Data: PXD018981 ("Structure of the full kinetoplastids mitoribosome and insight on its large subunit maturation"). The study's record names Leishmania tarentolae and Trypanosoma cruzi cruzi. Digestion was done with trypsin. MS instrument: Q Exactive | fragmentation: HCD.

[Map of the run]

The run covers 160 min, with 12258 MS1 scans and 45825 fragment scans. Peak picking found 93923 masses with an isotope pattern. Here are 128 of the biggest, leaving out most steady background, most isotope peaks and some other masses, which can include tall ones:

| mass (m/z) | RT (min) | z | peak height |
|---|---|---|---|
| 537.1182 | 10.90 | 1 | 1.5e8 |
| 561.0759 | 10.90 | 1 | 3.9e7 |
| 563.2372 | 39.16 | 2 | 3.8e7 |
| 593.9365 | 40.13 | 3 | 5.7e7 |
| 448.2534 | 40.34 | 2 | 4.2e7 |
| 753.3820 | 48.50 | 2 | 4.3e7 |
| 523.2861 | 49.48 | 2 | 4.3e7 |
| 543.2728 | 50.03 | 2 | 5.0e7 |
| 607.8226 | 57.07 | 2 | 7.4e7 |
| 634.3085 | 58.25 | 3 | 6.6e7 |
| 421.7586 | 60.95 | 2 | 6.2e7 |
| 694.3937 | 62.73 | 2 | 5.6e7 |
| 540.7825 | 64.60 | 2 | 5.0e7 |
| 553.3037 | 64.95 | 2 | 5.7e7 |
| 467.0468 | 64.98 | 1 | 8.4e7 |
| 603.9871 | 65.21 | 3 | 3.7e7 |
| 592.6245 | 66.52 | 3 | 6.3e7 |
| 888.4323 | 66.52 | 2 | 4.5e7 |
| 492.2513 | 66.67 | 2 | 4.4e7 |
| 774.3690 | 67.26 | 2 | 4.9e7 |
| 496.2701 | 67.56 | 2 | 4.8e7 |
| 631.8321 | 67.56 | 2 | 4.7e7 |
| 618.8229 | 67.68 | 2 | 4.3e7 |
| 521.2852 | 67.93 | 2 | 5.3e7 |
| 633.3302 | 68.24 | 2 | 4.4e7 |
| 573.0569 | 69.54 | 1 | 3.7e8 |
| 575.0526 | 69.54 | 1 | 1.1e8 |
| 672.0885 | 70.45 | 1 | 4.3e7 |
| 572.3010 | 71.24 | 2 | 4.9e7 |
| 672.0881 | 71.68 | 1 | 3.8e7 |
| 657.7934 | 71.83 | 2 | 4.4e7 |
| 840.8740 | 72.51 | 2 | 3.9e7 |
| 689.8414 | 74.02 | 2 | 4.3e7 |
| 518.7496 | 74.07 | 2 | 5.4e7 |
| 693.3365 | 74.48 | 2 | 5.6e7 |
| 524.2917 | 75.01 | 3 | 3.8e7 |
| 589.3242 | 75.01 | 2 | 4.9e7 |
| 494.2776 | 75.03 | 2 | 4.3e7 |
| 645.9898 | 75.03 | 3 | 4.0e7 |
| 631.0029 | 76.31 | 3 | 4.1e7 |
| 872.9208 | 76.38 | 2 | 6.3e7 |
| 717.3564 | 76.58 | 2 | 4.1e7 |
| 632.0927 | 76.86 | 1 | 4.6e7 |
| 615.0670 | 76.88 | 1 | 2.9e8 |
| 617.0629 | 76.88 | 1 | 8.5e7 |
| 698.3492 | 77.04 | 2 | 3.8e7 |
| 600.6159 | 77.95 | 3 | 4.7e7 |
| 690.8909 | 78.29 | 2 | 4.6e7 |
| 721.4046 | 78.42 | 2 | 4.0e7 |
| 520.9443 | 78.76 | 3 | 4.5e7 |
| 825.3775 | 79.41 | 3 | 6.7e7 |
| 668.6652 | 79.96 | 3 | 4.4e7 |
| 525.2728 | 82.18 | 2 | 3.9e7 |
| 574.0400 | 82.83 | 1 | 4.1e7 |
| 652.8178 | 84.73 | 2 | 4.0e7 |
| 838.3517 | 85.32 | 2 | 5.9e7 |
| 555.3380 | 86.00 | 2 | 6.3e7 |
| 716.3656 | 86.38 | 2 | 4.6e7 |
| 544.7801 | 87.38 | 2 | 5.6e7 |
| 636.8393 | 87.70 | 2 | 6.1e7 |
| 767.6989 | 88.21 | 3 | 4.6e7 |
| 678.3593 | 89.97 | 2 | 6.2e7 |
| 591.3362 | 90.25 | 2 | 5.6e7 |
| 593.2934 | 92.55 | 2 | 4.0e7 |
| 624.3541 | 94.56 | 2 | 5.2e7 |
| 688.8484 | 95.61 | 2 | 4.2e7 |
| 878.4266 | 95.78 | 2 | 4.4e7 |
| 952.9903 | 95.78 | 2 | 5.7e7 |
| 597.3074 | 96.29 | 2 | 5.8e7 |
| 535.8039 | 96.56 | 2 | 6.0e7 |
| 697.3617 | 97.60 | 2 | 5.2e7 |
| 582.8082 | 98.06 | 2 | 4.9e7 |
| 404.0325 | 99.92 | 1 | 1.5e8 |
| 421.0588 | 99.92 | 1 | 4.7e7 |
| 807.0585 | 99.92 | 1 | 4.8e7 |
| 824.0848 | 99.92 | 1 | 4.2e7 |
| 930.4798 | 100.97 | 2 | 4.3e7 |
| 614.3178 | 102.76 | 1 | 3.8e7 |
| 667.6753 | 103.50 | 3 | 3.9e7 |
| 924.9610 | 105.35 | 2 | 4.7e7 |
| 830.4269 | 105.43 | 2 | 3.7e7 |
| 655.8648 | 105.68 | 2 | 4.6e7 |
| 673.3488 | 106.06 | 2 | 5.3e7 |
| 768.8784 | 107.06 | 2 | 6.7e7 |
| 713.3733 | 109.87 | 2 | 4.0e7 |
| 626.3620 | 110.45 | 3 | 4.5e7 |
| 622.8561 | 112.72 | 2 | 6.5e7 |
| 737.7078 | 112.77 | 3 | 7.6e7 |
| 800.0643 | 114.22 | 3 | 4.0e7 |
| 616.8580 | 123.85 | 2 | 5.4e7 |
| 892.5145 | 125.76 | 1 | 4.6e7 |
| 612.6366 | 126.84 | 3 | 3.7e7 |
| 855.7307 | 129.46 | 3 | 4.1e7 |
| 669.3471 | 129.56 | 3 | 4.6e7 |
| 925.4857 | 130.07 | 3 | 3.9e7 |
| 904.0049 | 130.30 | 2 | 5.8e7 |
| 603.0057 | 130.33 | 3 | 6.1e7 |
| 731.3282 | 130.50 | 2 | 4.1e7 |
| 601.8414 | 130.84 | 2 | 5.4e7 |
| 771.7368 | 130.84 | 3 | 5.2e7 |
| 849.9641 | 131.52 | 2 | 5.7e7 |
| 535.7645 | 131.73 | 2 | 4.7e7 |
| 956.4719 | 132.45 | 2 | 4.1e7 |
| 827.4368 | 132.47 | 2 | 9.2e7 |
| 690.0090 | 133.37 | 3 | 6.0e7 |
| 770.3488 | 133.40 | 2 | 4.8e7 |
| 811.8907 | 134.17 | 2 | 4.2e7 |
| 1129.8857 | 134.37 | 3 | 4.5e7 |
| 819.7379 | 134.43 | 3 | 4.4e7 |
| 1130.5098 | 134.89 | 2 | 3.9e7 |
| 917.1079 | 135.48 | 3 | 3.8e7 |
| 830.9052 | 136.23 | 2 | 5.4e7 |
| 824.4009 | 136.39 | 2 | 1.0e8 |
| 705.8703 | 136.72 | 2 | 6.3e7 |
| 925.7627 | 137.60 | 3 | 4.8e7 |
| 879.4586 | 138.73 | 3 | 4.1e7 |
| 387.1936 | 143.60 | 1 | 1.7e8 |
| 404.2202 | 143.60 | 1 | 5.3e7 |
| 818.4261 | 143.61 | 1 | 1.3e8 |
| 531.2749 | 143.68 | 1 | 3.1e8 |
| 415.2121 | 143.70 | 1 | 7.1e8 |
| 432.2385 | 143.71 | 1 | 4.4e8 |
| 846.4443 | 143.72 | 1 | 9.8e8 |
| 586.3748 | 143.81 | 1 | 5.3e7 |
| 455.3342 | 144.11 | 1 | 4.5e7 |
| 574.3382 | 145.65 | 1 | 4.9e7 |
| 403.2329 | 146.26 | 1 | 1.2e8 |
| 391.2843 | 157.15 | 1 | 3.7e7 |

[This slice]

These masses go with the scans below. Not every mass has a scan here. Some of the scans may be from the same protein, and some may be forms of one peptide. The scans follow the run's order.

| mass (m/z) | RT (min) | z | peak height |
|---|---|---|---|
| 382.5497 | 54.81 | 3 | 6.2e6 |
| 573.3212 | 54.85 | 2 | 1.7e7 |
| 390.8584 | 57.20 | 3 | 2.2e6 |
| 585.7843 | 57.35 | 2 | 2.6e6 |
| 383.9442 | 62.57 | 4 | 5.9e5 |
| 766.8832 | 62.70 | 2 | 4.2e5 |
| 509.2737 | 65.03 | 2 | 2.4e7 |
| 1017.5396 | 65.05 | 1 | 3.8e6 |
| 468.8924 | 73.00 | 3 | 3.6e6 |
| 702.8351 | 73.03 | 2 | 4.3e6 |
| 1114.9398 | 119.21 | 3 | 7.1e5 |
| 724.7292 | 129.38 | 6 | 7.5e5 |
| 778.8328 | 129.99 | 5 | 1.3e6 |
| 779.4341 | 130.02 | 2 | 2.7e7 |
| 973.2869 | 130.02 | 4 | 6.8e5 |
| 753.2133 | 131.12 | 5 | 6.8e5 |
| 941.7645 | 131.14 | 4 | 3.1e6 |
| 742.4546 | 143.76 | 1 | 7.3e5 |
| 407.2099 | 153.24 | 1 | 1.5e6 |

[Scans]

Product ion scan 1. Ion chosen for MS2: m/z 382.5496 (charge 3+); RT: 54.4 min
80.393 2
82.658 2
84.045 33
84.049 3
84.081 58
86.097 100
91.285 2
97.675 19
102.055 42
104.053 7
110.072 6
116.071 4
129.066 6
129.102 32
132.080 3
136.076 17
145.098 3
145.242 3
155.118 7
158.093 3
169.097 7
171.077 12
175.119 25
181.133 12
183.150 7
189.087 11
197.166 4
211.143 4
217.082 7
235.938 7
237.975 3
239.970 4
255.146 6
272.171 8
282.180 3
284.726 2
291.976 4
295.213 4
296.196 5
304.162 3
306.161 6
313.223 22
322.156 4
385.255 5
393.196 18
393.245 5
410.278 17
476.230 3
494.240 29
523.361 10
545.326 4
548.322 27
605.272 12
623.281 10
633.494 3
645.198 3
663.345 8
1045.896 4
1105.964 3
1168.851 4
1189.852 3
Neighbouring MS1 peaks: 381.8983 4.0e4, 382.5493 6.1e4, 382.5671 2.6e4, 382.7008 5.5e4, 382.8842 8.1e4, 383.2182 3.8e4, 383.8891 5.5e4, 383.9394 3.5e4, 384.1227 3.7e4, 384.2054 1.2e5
Best hit: KLAPIETSMR
Confidence: firm
From: Small ribosomal subunit protein mS41 (LtaPh_3306500, A0A640KQY2)
Assigned peaks: y1 175.119, y2 306.161, y3 393.196, y4 494.240, y5 623.281, b3 313.223, b4 410.278, b5 523.361, y1-NH3 158.093, y4-H2O 476.230, y5-H2O 605.272, b3-H2O 295.213, b3-NH3 296.196, b4-NH3 393.245, AP internal 169.097, TS-H2O internal 171.077, PI-CO internal 183.150, TS internal 189.087, PI internal 211.143, LAP internal 282.180, imm(E-H2O) 84.045, imm(K-NH3) 84.081, imm(L/I) 86.097, imm(E) 102.055, imm(M) 104.053

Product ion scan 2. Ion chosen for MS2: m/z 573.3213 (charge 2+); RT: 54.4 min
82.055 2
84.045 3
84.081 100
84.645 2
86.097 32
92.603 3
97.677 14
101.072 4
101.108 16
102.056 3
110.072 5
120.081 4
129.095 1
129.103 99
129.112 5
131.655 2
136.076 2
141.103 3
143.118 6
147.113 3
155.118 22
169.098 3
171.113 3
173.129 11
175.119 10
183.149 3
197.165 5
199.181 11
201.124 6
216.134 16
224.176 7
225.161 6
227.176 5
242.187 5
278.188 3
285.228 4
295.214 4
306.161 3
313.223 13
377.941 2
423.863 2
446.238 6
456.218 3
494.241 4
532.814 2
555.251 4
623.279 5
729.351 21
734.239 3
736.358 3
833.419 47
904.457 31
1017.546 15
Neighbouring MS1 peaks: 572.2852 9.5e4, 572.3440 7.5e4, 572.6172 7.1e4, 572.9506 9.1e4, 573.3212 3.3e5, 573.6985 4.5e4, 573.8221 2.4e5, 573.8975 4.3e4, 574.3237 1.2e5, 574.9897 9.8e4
Same neutral mass as scan 1, in a different charge state and at about the same time. The peaks in common include that scan's b3, y1, y2, y4 and y5.
Best hit: KLAPIETSMR
Confidence: firm
From: Small ribosomal subunit protein mS41 (LtaPh_3306500, A0A640KQY2)
Assigned peaks: y1 175.119, y2 306.161, y4 494.241, y5 623.279, y6 736.358, y7 833.419, y8 904.457, y9 1017.546, b2 242.187, b3 313.223, b2-H2O 224.176, b2-NH3 225.161, b3-H2O 295.214, a1 101.108, a3 285.228, imm(E-H2O) 84.045, imm(K-NH3) 84.081, imm(L/I) 86.097, imm(E) 102.056, imm(R) 129.112

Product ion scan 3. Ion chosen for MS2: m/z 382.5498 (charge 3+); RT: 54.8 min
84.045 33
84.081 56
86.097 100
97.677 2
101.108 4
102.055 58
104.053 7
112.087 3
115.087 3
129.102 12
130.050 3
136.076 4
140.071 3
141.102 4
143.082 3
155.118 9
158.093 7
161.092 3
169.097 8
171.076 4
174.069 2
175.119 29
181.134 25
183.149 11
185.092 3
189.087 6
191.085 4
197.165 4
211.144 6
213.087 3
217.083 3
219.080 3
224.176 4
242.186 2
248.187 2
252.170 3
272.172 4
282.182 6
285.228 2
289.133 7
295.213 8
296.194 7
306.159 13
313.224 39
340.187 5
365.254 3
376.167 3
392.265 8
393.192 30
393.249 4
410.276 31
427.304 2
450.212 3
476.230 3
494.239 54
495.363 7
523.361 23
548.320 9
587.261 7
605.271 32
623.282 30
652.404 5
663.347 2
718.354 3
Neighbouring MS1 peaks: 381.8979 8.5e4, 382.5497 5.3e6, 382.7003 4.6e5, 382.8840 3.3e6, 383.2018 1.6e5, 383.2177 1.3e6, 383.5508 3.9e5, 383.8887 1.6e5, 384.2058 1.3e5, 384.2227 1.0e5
Same neutral mass as scan 2, in a different charge state and at about the same time. Recurring here: scan 2's b2, b3, y1, y2, y4 and y5.
Best hit: KLAPIETSMR
Confidence: firm
From: Small ribosomal subunit protein mS41 (LtaPh_3306500, A0A640KQY2)
Assigned peaks: y1 175.119, y2 306.159, y3 393.192, y4 494.239, y5 623.282, b2 242.186, b3 313.224, b4 410.276, b5 523.361, b6 652.404, y1-NH3 158.093, y2-NH3 289.133, y3-NH3 376.167, y4-H2O 476.230, y5-H2O 605.271, y6-H2O 718.354, b2-H2O 224.176, b3-H2O 295.213, b3-NH3 296.194, b4-H2O 392.265, b4-NH3 393.249, a1 101.108, a3 285.228, a5 495.363, AP-CO internal 141.102, TS-CO internal 161.092, AP internal 169.097, TS-H2O internal 171.076, PI-CO internal 183.149, TS internal 189.087, SM-CO internal 191.085, PI internal 211.144, SM internal 219.080, LAP internal 282.182, PIE internal 340.187, imm(E-H2O) 84.045, imm(K-NH3) 84.081, imm(L/I) 86.097, imm(E) 102.055, imm(M) 104.053, imm(R-NH3) 112.087

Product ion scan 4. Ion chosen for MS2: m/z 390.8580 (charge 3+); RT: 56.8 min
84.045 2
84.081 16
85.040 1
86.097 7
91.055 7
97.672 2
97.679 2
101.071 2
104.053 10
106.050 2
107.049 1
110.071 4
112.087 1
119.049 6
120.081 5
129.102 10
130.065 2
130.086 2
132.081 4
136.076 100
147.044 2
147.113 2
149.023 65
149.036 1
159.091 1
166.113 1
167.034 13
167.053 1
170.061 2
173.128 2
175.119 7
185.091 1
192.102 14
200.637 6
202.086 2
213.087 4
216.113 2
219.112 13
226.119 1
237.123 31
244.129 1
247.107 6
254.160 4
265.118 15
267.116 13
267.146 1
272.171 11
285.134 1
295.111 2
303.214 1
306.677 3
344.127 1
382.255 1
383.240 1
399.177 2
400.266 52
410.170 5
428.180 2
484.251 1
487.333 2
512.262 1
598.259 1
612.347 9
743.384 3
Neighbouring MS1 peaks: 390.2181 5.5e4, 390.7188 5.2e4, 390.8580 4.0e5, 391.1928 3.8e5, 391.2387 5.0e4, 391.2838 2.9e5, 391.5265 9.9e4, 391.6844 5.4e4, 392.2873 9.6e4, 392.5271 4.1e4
Best hit: YTYMPDPRK
Confidence: firm
From: Small ribosomal subunit protein mS41 (LtaPh_3306500, A0A640KQY2)
Assigned peaks: y1 147.113, y2 303.214, y3 400.266, y3²⁺ 200.637, y5 612.347, y5²⁺ 306.677, y6 743.384, b2 265.118, b3 428.180, y1-H2O 129.102, y1-NH3 130.086, y3-H2O 382.255, y3-NH3 383.240, b2-H2O 247.107, b3-H2O 410.170, a2 237.123, PD-CO internal 185.091, PD internal 213.087, PR internal 254.160, YM-CO internal 267.116, YM internal 295.111, MPD internal 344.127, imm(K-NH3) 84.081, imm(M) 104.053, imm(R-NH3) 112.087, imm(Y) 136.076

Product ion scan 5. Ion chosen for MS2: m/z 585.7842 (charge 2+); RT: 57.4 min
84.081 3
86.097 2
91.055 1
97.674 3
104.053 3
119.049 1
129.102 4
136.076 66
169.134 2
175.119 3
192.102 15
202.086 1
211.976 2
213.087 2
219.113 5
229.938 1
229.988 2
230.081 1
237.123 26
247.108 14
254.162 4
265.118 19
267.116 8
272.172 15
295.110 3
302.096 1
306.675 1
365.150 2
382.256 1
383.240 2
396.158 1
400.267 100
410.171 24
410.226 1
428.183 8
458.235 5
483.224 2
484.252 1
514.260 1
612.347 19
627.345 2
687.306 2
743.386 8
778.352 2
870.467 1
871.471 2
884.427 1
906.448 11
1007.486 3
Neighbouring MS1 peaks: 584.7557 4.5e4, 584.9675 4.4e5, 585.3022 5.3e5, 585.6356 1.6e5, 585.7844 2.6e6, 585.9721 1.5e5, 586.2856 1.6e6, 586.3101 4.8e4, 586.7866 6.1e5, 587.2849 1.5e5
Same neutral mass as scan 4, at another charge. Shared peaks include that scan's b2, b3, y3, y5, y5²⁺ and y6.
Best hit: YTYMPDPRK
Confidence: firm
From: Small ribosomal subunit protein mS41 (LtaPh_3306500, A0A640KQY2)
Assigned peaks: y3 400.267, y5 612.347, y5²⁺ 306.675, y6 743.386, y7 906.448, b2 265.118, b3 428.183, y1-H2O 129.102, y3-H2O 382.256, y3-NH3 383.240, b2-H2O 247.108, b3-H2O 410.171, a2 237.123, PD internal 213.087, PR internal 254.162, YM-CO internal 267.116, YM internal 295.110, TYM internal 396.158, imm(K-NH3) 84.081, imm(M) 104.053, imm(Y) 136.076

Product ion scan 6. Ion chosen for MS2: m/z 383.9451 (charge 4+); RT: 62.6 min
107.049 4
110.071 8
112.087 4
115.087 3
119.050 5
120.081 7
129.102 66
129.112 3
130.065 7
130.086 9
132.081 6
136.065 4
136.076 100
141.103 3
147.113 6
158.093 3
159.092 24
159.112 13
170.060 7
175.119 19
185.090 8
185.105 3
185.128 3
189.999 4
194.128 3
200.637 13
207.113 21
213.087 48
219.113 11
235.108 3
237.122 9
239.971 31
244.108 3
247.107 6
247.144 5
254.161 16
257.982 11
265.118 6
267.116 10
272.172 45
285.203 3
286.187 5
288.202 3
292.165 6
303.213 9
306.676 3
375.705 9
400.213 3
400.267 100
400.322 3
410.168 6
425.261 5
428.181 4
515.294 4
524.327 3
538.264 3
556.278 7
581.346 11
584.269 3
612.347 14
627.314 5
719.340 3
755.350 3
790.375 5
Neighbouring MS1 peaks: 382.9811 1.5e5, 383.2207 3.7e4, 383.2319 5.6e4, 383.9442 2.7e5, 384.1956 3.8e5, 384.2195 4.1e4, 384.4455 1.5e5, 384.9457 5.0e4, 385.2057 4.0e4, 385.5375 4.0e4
Against scan 5, the neutral mass is about 362.20 Da heavier. Recurring here: that scan's y3, y5 and y5²⁺. Moved by the same mass: that scan's b2 to 627.314 (b5 here), b3 to 790.375 (b6 here).
Best hit: AYKYTYMPDPRK
Confidence: firm
From: Small ribosomal subunit protein mS41 (LtaPh_3306500, A0A640KQY2)
Assigned peaks: y1 147.113, y2 303.213, y3 400.267, y3²⁺ 200.637, y4 515.294, y5 612.347, y5²⁺ 306.676, b2 235.108, b5 627.314, b6 790.375, y1-H2O 129.102, y1-NH3 130.086, y2-H2O 285.203, y2-NH3 286.187, a2 207.113, YTY-H2O internal 410.168, YTY internal 428.181, YKYT internal 556.278, imm(R-NH3) 112.087, imm(R) 129.112, imm(Y) 136.076

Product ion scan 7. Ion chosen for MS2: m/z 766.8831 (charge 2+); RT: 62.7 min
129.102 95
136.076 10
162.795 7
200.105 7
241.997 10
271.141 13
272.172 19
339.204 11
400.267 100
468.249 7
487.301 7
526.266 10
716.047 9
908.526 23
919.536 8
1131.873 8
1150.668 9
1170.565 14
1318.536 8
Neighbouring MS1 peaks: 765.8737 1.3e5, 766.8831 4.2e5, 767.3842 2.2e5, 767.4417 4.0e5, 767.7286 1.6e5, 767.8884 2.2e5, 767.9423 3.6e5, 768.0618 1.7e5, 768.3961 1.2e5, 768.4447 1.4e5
Best hit: AYKYTYMPDPRK
Confidence: good
From: Small ribosomal subunit protein mS41 (LtaPh_3306500, A0A640KQY2)
Assigned peaks: y3 400.267, y9 1170.565, b4 526.266, y1-H2O 129.102, imm(Y) 136.076

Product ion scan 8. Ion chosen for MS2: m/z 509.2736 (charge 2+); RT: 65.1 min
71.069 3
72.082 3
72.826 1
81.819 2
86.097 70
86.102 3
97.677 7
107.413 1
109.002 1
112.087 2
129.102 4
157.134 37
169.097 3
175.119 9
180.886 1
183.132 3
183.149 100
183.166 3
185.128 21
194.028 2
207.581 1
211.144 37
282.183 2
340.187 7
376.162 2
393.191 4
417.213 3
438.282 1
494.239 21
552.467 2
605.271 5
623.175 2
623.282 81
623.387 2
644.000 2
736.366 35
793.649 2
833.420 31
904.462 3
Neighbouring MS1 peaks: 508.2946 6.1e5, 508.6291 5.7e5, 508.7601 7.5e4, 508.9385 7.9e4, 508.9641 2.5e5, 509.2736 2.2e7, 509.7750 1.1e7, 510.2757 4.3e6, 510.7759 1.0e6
Relative to scan 1, the neutral mass is about 128.09 Da lighter. Shared peaks include scan 1's y1, y3, y4 and y5. Shifted by that mass: scan 1's b3 to 185.128 (b2 here), b4 to 282.183 (b3 here).
Best hit: LAPIETSMR
Confidence: firm
From: Small ribosomal subunit protein mS41 (LtaPh_3306500, A0A640KQY2)
Assigned peaks: y1 175.119, y3 393.191, y4 494.239, y5 623.282, y6 736.366, y7 833.420, y7²⁺ 417.213, y8 904.462, b2 185.128, b3 282.183, y3-NH3 376.162, y5-H2O 605.271, a2 157.134, AP internal 169.097, PI-CO internal 183.149, PI internal 211.144, PIE internal 340.187, imm(L/I) 86.097, imm(R-NH3) 112.087

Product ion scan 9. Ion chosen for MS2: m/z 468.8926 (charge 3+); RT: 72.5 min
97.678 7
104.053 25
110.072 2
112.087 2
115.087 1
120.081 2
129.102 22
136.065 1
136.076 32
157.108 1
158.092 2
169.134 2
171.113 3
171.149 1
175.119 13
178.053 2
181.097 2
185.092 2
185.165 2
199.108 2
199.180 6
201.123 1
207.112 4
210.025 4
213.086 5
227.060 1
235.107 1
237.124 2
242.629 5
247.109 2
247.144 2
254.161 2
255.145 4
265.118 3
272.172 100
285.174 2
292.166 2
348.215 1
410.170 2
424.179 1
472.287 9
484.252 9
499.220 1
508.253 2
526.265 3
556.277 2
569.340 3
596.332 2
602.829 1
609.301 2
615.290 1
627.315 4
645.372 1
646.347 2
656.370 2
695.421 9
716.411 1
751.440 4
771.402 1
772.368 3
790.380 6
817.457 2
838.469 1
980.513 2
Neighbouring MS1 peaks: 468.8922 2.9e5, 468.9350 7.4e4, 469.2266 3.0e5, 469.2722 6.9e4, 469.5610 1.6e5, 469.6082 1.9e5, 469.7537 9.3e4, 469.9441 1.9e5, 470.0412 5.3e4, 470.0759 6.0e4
Relative to scan 6, the neutral mass is about 128.10 Da lighter. Recurring here: that scan's b2, b5 and b6. Moved by the same mass, divided by the ion's charge: that scan's y2 to 175.119 (y1 here), y3 to 272.172 (y2 here), y5 to 484.252 (y4 here), y5²⁺ to 242.629 (y4²⁺ here).
Best hit: AYKYTYMPDPR
Confidence: firm
From: Small ribosomal subunit protein mS41 (LtaPh_3306500, A0A640KQY2)
Assigned peaks: y1 175.119, y2 272.172, y4 484.252, y4²⁺ 242.629, y5 615.290, b2 235.107, b4 526.265, b5 627.315, b6 790.380, y1-H2O 157.108, y1-NH3 158.092, y2-H2O 254.161, y2-NH3 255.145, b4-H2O 508.253, b5-H2O 609.301, b6-H2O 772.368, a2 207.112, PD-CO internal 185.092, PD internal 213.086, YT-CO internal 237.124, YT-H2O internal 247.109, YT internal 265.118, YK internal 292.166, YKYT internal 556.277, imm(M) 104.053, imm(R-NH3) 112.087, imm(Y) 136.076
Probable second peptide in the scan: VVRAPLDSPPSLR [z=3] - y4 472.287, y5 569.340, y6 656.370, b7 751.440, y7 771.402

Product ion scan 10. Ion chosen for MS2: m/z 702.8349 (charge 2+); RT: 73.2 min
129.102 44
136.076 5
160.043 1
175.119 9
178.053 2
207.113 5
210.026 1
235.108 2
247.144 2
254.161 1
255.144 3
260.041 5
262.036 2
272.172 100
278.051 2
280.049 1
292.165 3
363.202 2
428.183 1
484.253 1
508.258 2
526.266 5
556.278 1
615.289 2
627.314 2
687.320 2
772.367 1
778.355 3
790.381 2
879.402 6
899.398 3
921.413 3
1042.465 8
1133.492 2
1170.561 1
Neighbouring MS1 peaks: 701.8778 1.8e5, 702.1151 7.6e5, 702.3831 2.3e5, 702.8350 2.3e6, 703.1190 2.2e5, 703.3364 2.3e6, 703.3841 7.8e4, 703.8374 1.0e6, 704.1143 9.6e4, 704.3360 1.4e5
The same neutral mass as scan 9, at another charge. Shared peaks include that scan's b2, b4, b5, b6, y1, y2, y4 and y5.
Best hit: AYKYTYMPDPR
Confidence: firm
From: Small ribosomal subunit protein mS41 (LtaPh_3306500, A0A640KQY2)
Assigned peaks: y1 175.119, y2 272.172, y4 484.253, y5 615.289, y6 778.355, y7 879.402, y8 1042.465, y9 1170.561, b2 235.108, b3 363.202, b4 526.266, b5 627.314, b6 790.381, b7 921.413, b9 1133.492, y2-H2O 254.161, y2-NH3 255.144, b4-H2O 508.258, b6-H2O 772.367, a2 207.113, YK internal 292.165, YTY internal 428.183, YKYT internal 556.278, imm(Y) 136.076

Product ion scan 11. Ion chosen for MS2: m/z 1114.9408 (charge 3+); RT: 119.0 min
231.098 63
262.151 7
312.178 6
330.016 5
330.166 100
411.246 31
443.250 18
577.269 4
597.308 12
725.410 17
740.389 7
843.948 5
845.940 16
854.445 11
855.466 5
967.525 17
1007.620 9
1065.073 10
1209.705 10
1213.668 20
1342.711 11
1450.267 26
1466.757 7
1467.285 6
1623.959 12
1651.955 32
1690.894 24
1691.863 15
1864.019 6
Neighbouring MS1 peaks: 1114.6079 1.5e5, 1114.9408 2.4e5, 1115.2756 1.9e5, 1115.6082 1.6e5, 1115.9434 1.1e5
Best hit: TEVLPVVIRPPTSYVPNHEVFLEKADVHR isolated at M+1
Confidence: firm
From: Small ribosomal subunit protein mS41 (LtaPh_3306500, A0A640KQY2)
Assigned peaks: y2 312.178, y3 411.246, y5 597.308, y6 725.410, y7 854.445, y8 967.525, y10 1213.668, y11 1342.711, y12²⁺ 740.389, y14²⁺ 845.940, y25²⁺ 1450.267, b2 231.098, b3 330.166, b4 443.250, b9 1007.620, b15 1651.955, b19²⁺ 1065.073, PNHEV internal 577.269

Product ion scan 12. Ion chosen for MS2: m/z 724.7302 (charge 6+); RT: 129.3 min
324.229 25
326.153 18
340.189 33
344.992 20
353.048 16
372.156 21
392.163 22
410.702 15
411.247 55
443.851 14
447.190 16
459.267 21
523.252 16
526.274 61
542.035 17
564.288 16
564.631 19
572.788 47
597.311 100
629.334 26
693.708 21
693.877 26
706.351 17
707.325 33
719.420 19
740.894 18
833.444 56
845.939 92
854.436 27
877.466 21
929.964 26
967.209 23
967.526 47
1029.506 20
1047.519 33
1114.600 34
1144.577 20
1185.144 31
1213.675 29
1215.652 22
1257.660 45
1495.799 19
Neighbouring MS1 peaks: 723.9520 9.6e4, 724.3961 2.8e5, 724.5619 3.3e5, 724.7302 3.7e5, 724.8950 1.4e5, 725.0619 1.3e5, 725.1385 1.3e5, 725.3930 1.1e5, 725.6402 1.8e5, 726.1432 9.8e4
Best hit: LAPIETSMRTEVLPVVIRPPTSYVPNHEVFLEKADVHR isolated at M+3
Confidence: tentative
From: Small ribosomal subunit protein mS41 (LtaPh_3306500, A0A640KQY2), if the peptide is right
Assigned peaks: y3 411.247, y4 526.274, y5 597.311, y7 854.436, y8 967.526, y9 1114.600, y10 1213.675, y14²⁺ 845.939, y14³⁺ 564.288, y25³⁺ 967.209, PIE internal 340.189

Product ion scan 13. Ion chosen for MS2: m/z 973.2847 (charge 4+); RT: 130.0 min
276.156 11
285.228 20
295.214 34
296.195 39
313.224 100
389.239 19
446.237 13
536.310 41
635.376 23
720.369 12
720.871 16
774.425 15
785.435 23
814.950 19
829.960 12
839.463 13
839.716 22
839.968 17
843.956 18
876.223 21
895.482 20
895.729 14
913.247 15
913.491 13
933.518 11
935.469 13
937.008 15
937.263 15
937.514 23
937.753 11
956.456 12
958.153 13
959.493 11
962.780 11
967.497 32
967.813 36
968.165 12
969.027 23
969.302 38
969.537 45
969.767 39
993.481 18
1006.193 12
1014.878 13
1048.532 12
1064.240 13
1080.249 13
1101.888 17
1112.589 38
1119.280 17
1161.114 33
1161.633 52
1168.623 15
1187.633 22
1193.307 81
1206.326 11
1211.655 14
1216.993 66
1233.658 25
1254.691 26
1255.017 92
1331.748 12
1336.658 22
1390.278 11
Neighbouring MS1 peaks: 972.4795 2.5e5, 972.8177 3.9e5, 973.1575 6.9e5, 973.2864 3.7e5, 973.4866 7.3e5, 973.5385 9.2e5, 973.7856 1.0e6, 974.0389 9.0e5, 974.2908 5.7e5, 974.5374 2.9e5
Best hit: KLAPIETSMRTEVLPVVIRPPTSYVPNHEVFLEK
Confidence: good
From: Small ribosomal subunit protein mS41 (LtaPh_3306500, A0A640KQY2)
Assigned peaks: y2 276.156, y3 389.239, y4 536.310, y5 635.376, y9 1112.589, y10 1211.655, y20³⁺ 774.425, y23²⁺ 1331.748, y28³⁺ 1080.249, y31³⁺ 1193.307, y32³⁺ 1216.993, y33³⁺ 1254.691, b3 313.224, b14²⁺ 785.435, b3-H2O 295.214, b3-NH3 296.195, a3 285.228, precursor-NH3⁴⁺ 969.027, y33³⁺ M+1 1255.017

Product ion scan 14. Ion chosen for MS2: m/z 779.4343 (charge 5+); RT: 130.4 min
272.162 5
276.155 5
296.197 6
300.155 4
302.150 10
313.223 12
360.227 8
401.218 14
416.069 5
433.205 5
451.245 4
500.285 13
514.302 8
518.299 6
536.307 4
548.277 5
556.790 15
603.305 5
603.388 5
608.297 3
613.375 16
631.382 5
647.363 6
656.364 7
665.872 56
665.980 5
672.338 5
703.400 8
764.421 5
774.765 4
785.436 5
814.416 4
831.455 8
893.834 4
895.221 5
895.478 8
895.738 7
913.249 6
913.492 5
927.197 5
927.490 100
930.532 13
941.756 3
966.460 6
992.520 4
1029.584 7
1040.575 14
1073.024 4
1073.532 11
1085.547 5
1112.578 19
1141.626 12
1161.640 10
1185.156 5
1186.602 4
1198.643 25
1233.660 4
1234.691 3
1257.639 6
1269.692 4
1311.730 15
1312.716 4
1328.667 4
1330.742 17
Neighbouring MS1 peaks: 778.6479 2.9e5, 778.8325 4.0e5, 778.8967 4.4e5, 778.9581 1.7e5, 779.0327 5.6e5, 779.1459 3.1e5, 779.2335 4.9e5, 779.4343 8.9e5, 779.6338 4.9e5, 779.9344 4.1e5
Best hit: KLAPIETSMRTEVLPVVIRPPTSYVPNHEVFLEK isolated at M+3
Confidence: tentative
From: Small ribosomal subunit protein mS41 (LtaPh_3306500, A0A640KQY2), if the peptide is right
Assigned peaks: y2 276.155, y4 536.307, y6 764.421, y7²⁺ 451.245, y9 1112.578, y9²⁺ 556.790, b3 313.223, b14²⁺ 785.436, b24³⁺ 893.834, y4-H2O 518.299, y9-NH3²⁺ 548.277, b3-NH3 296.197

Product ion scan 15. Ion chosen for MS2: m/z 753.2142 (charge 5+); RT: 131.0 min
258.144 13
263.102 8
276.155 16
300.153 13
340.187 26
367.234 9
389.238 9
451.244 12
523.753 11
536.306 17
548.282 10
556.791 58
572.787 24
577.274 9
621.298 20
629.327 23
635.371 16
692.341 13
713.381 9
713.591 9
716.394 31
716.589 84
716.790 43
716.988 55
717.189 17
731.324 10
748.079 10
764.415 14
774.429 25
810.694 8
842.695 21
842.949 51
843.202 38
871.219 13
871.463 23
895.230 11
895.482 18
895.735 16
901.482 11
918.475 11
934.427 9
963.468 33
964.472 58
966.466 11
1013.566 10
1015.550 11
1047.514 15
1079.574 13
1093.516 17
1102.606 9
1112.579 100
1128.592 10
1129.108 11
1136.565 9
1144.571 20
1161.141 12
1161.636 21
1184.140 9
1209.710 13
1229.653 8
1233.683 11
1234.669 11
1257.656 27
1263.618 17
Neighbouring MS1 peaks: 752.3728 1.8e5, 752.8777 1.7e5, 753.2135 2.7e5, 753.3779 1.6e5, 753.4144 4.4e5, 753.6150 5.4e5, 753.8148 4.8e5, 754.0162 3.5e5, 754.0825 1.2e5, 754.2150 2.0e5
Compared with scan 13, the neutral mass is about 128.08 Da lighter. Recurring here: that scan's y2, y3, y4, y5, y9 and y20³⁺.
Best hit: LAPIETSMRTEVLPVVIRPPTSYVPNHEVFLEK
Confidence: good
From: Small ribosomal subunit protein mS41 (LtaPh_3306500, A0A640KQY2)
Assigned peaks: y2 276.155, y3 389.238, y4 536.306, y5 635.371, y6 764.415, y7 901.482, y7²⁺ 451.244, y9 1112.579, y9²⁺ 556.791, y20²⁺ 1161.141, y20³⁺ 774.429, y2-H2O 258.144, y9-NH3²⁺ 548.282, PIE internal 340.187, PNHEV internal 577.274, y20²⁺ M+1 1161.636

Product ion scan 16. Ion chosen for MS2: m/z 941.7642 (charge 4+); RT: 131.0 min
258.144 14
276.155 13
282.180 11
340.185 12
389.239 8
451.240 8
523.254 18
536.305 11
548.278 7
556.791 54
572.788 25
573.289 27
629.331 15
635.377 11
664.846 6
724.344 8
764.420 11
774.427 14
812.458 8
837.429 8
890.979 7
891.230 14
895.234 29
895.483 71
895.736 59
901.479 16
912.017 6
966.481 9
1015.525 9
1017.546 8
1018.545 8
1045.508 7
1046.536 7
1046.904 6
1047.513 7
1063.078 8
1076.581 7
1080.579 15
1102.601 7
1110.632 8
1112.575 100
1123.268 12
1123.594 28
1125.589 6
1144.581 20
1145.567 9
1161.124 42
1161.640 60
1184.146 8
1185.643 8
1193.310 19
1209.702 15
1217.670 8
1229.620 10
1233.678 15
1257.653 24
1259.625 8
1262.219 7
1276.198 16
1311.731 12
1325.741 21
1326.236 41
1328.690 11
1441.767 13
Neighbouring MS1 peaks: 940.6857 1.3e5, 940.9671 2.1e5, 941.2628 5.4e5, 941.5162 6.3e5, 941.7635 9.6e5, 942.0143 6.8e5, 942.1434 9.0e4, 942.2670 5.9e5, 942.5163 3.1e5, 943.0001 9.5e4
Best hit: LAPIETSMRTEVLPVVIRPPTSYVPNHEVFLEK isolated at M+2
Confidence: firm
From: Small ribosomal subunit protein mS41 (LtaPh_3306500, A0A640KQY2)
Assigned peaks: y2 276.155, y3 389.239, y4 536.305, y5 635.377, y6 764.420, y7 901.479, y7²⁺ 451.240, y8 1015.525, y9 1112.575, y9²⁺ 556.791, y18²⁺ 1063.078, y20²⁺ 1161.124, y20³⁺ 774.427, y21²⁺ 1217.670, y26³⁺ 1017.546, y29³⁺ 1123.268, y31³⁺ 1193.310, y31⁴⁺ 895.234, b3 282.180, b11 1229.620, b12 1328.690, b12²⁺ 664.846, b13 1441.767, b23²⁺ 1276.198, b24²⁺ 1325.741, y2-H2O 258.144, y9-NH3²⁺ 548.278, PIE internal 340.185, PNHEVF internal 724.344, y31⁴⁺ M+1 895.483, y31⁴⁺ M+2 895.736, y29³⁺ M+1 1123.594, b24²⁺ M+1 1326.236

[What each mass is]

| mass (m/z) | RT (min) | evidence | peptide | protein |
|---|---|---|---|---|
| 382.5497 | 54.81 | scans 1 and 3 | KLAPIETSMR | Small ribosomal subunit protein mS41 (A0A640KQY2) |
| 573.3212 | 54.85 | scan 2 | KLAPIETSMR | Small ribosomal subunit protein mS41 (A0A640KQY2) |
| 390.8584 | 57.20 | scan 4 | YTYMPDPRK | Small ribosomal subunit protein mS41 (A0A640KQY2) |
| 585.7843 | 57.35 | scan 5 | YTYMPDPRK | Small ribosomal subunit protein mS41 (A0A640KQY2) |
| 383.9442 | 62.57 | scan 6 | AYKYTYMPDPRK | Small ribosomal subunit protein mS41 (A0A640KQY2) |
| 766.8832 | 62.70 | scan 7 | AYKYTYMPDPRK | Small ribosomal subunit protein mS41 (A0A640KQY2) |
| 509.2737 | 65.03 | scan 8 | LAPIETSMR | Small ribosomal subunit protein mS41 (A0A640KQY2) |
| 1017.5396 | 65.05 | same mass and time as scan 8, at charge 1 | LAPIETSMR | Small ribosomal subunit protein mS41 (A0A640KQY2) |
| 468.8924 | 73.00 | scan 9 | AYKYTYMPDPR | Small ribosomal subunit protein mS41 (A0A640KQY2) |
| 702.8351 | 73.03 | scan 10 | AYKYTYMPDPR | Small ribosomal subunit protein mS41 (A0A640KQY2) |
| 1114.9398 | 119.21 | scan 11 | TEVLPVVIRPPTSYVPNHEVFLEKADVHR isolated at M+1 | Small ribosomal subunit protein mS41 (A0A640KQY2) |
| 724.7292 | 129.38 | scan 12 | LAPIETSMRTEVLPVVIRPPTSYVPNHEVFLEKADVHR isolated at M+3 (uncertain) | Small ribosomal subunit protein mS41 (A0A640KQY2), if the peptide is right |
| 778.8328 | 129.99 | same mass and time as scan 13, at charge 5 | KLAPIETSMRTEVLPVVIRPPTSYVPNHEVFLEK | Small ribosomal subunit protein mS41 (A0A640KQY2) |
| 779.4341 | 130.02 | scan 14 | KLAPIETSMRTEVLPVVIRPPTSYVPNHEVFLEK isolated at M+3 (uncertain) | Small ribosomal subunit protein mS41 (A0A640KQY2), if the peptide is right |
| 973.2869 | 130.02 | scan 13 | KLAPIETSMRTEVLPVVIRPPTSYVPNHEVFLEK | Small ribosomal subunit protein mS41 (A0A640KQY2) |
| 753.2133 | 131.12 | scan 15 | LAPIETSMRTEVLPVVIRPPTSYVPNHEVFLEK | Small ribosomal subunit protein mS41 (A0A640KQY2) |
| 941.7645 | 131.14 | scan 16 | LAPIETSMRTEVLPVVIRPPTSYVPNHEVFLEK isolated at M+2 | Small ribosomal subunit protein mS41 (A0A640KQY2) |
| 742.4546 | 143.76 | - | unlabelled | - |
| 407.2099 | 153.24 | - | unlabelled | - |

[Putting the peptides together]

- Scans 1, 2, 3, 4, 5, 6, 7, 8, 9, 10, 11, 13, 15 and 16: 8 peptides of Small ribosomal subunit protein mS41 (LtaPh_3306500, A0A640KQY2). These scans cover residues 17-66 of its 190 residues. Scans 12 and 14 may belong here too.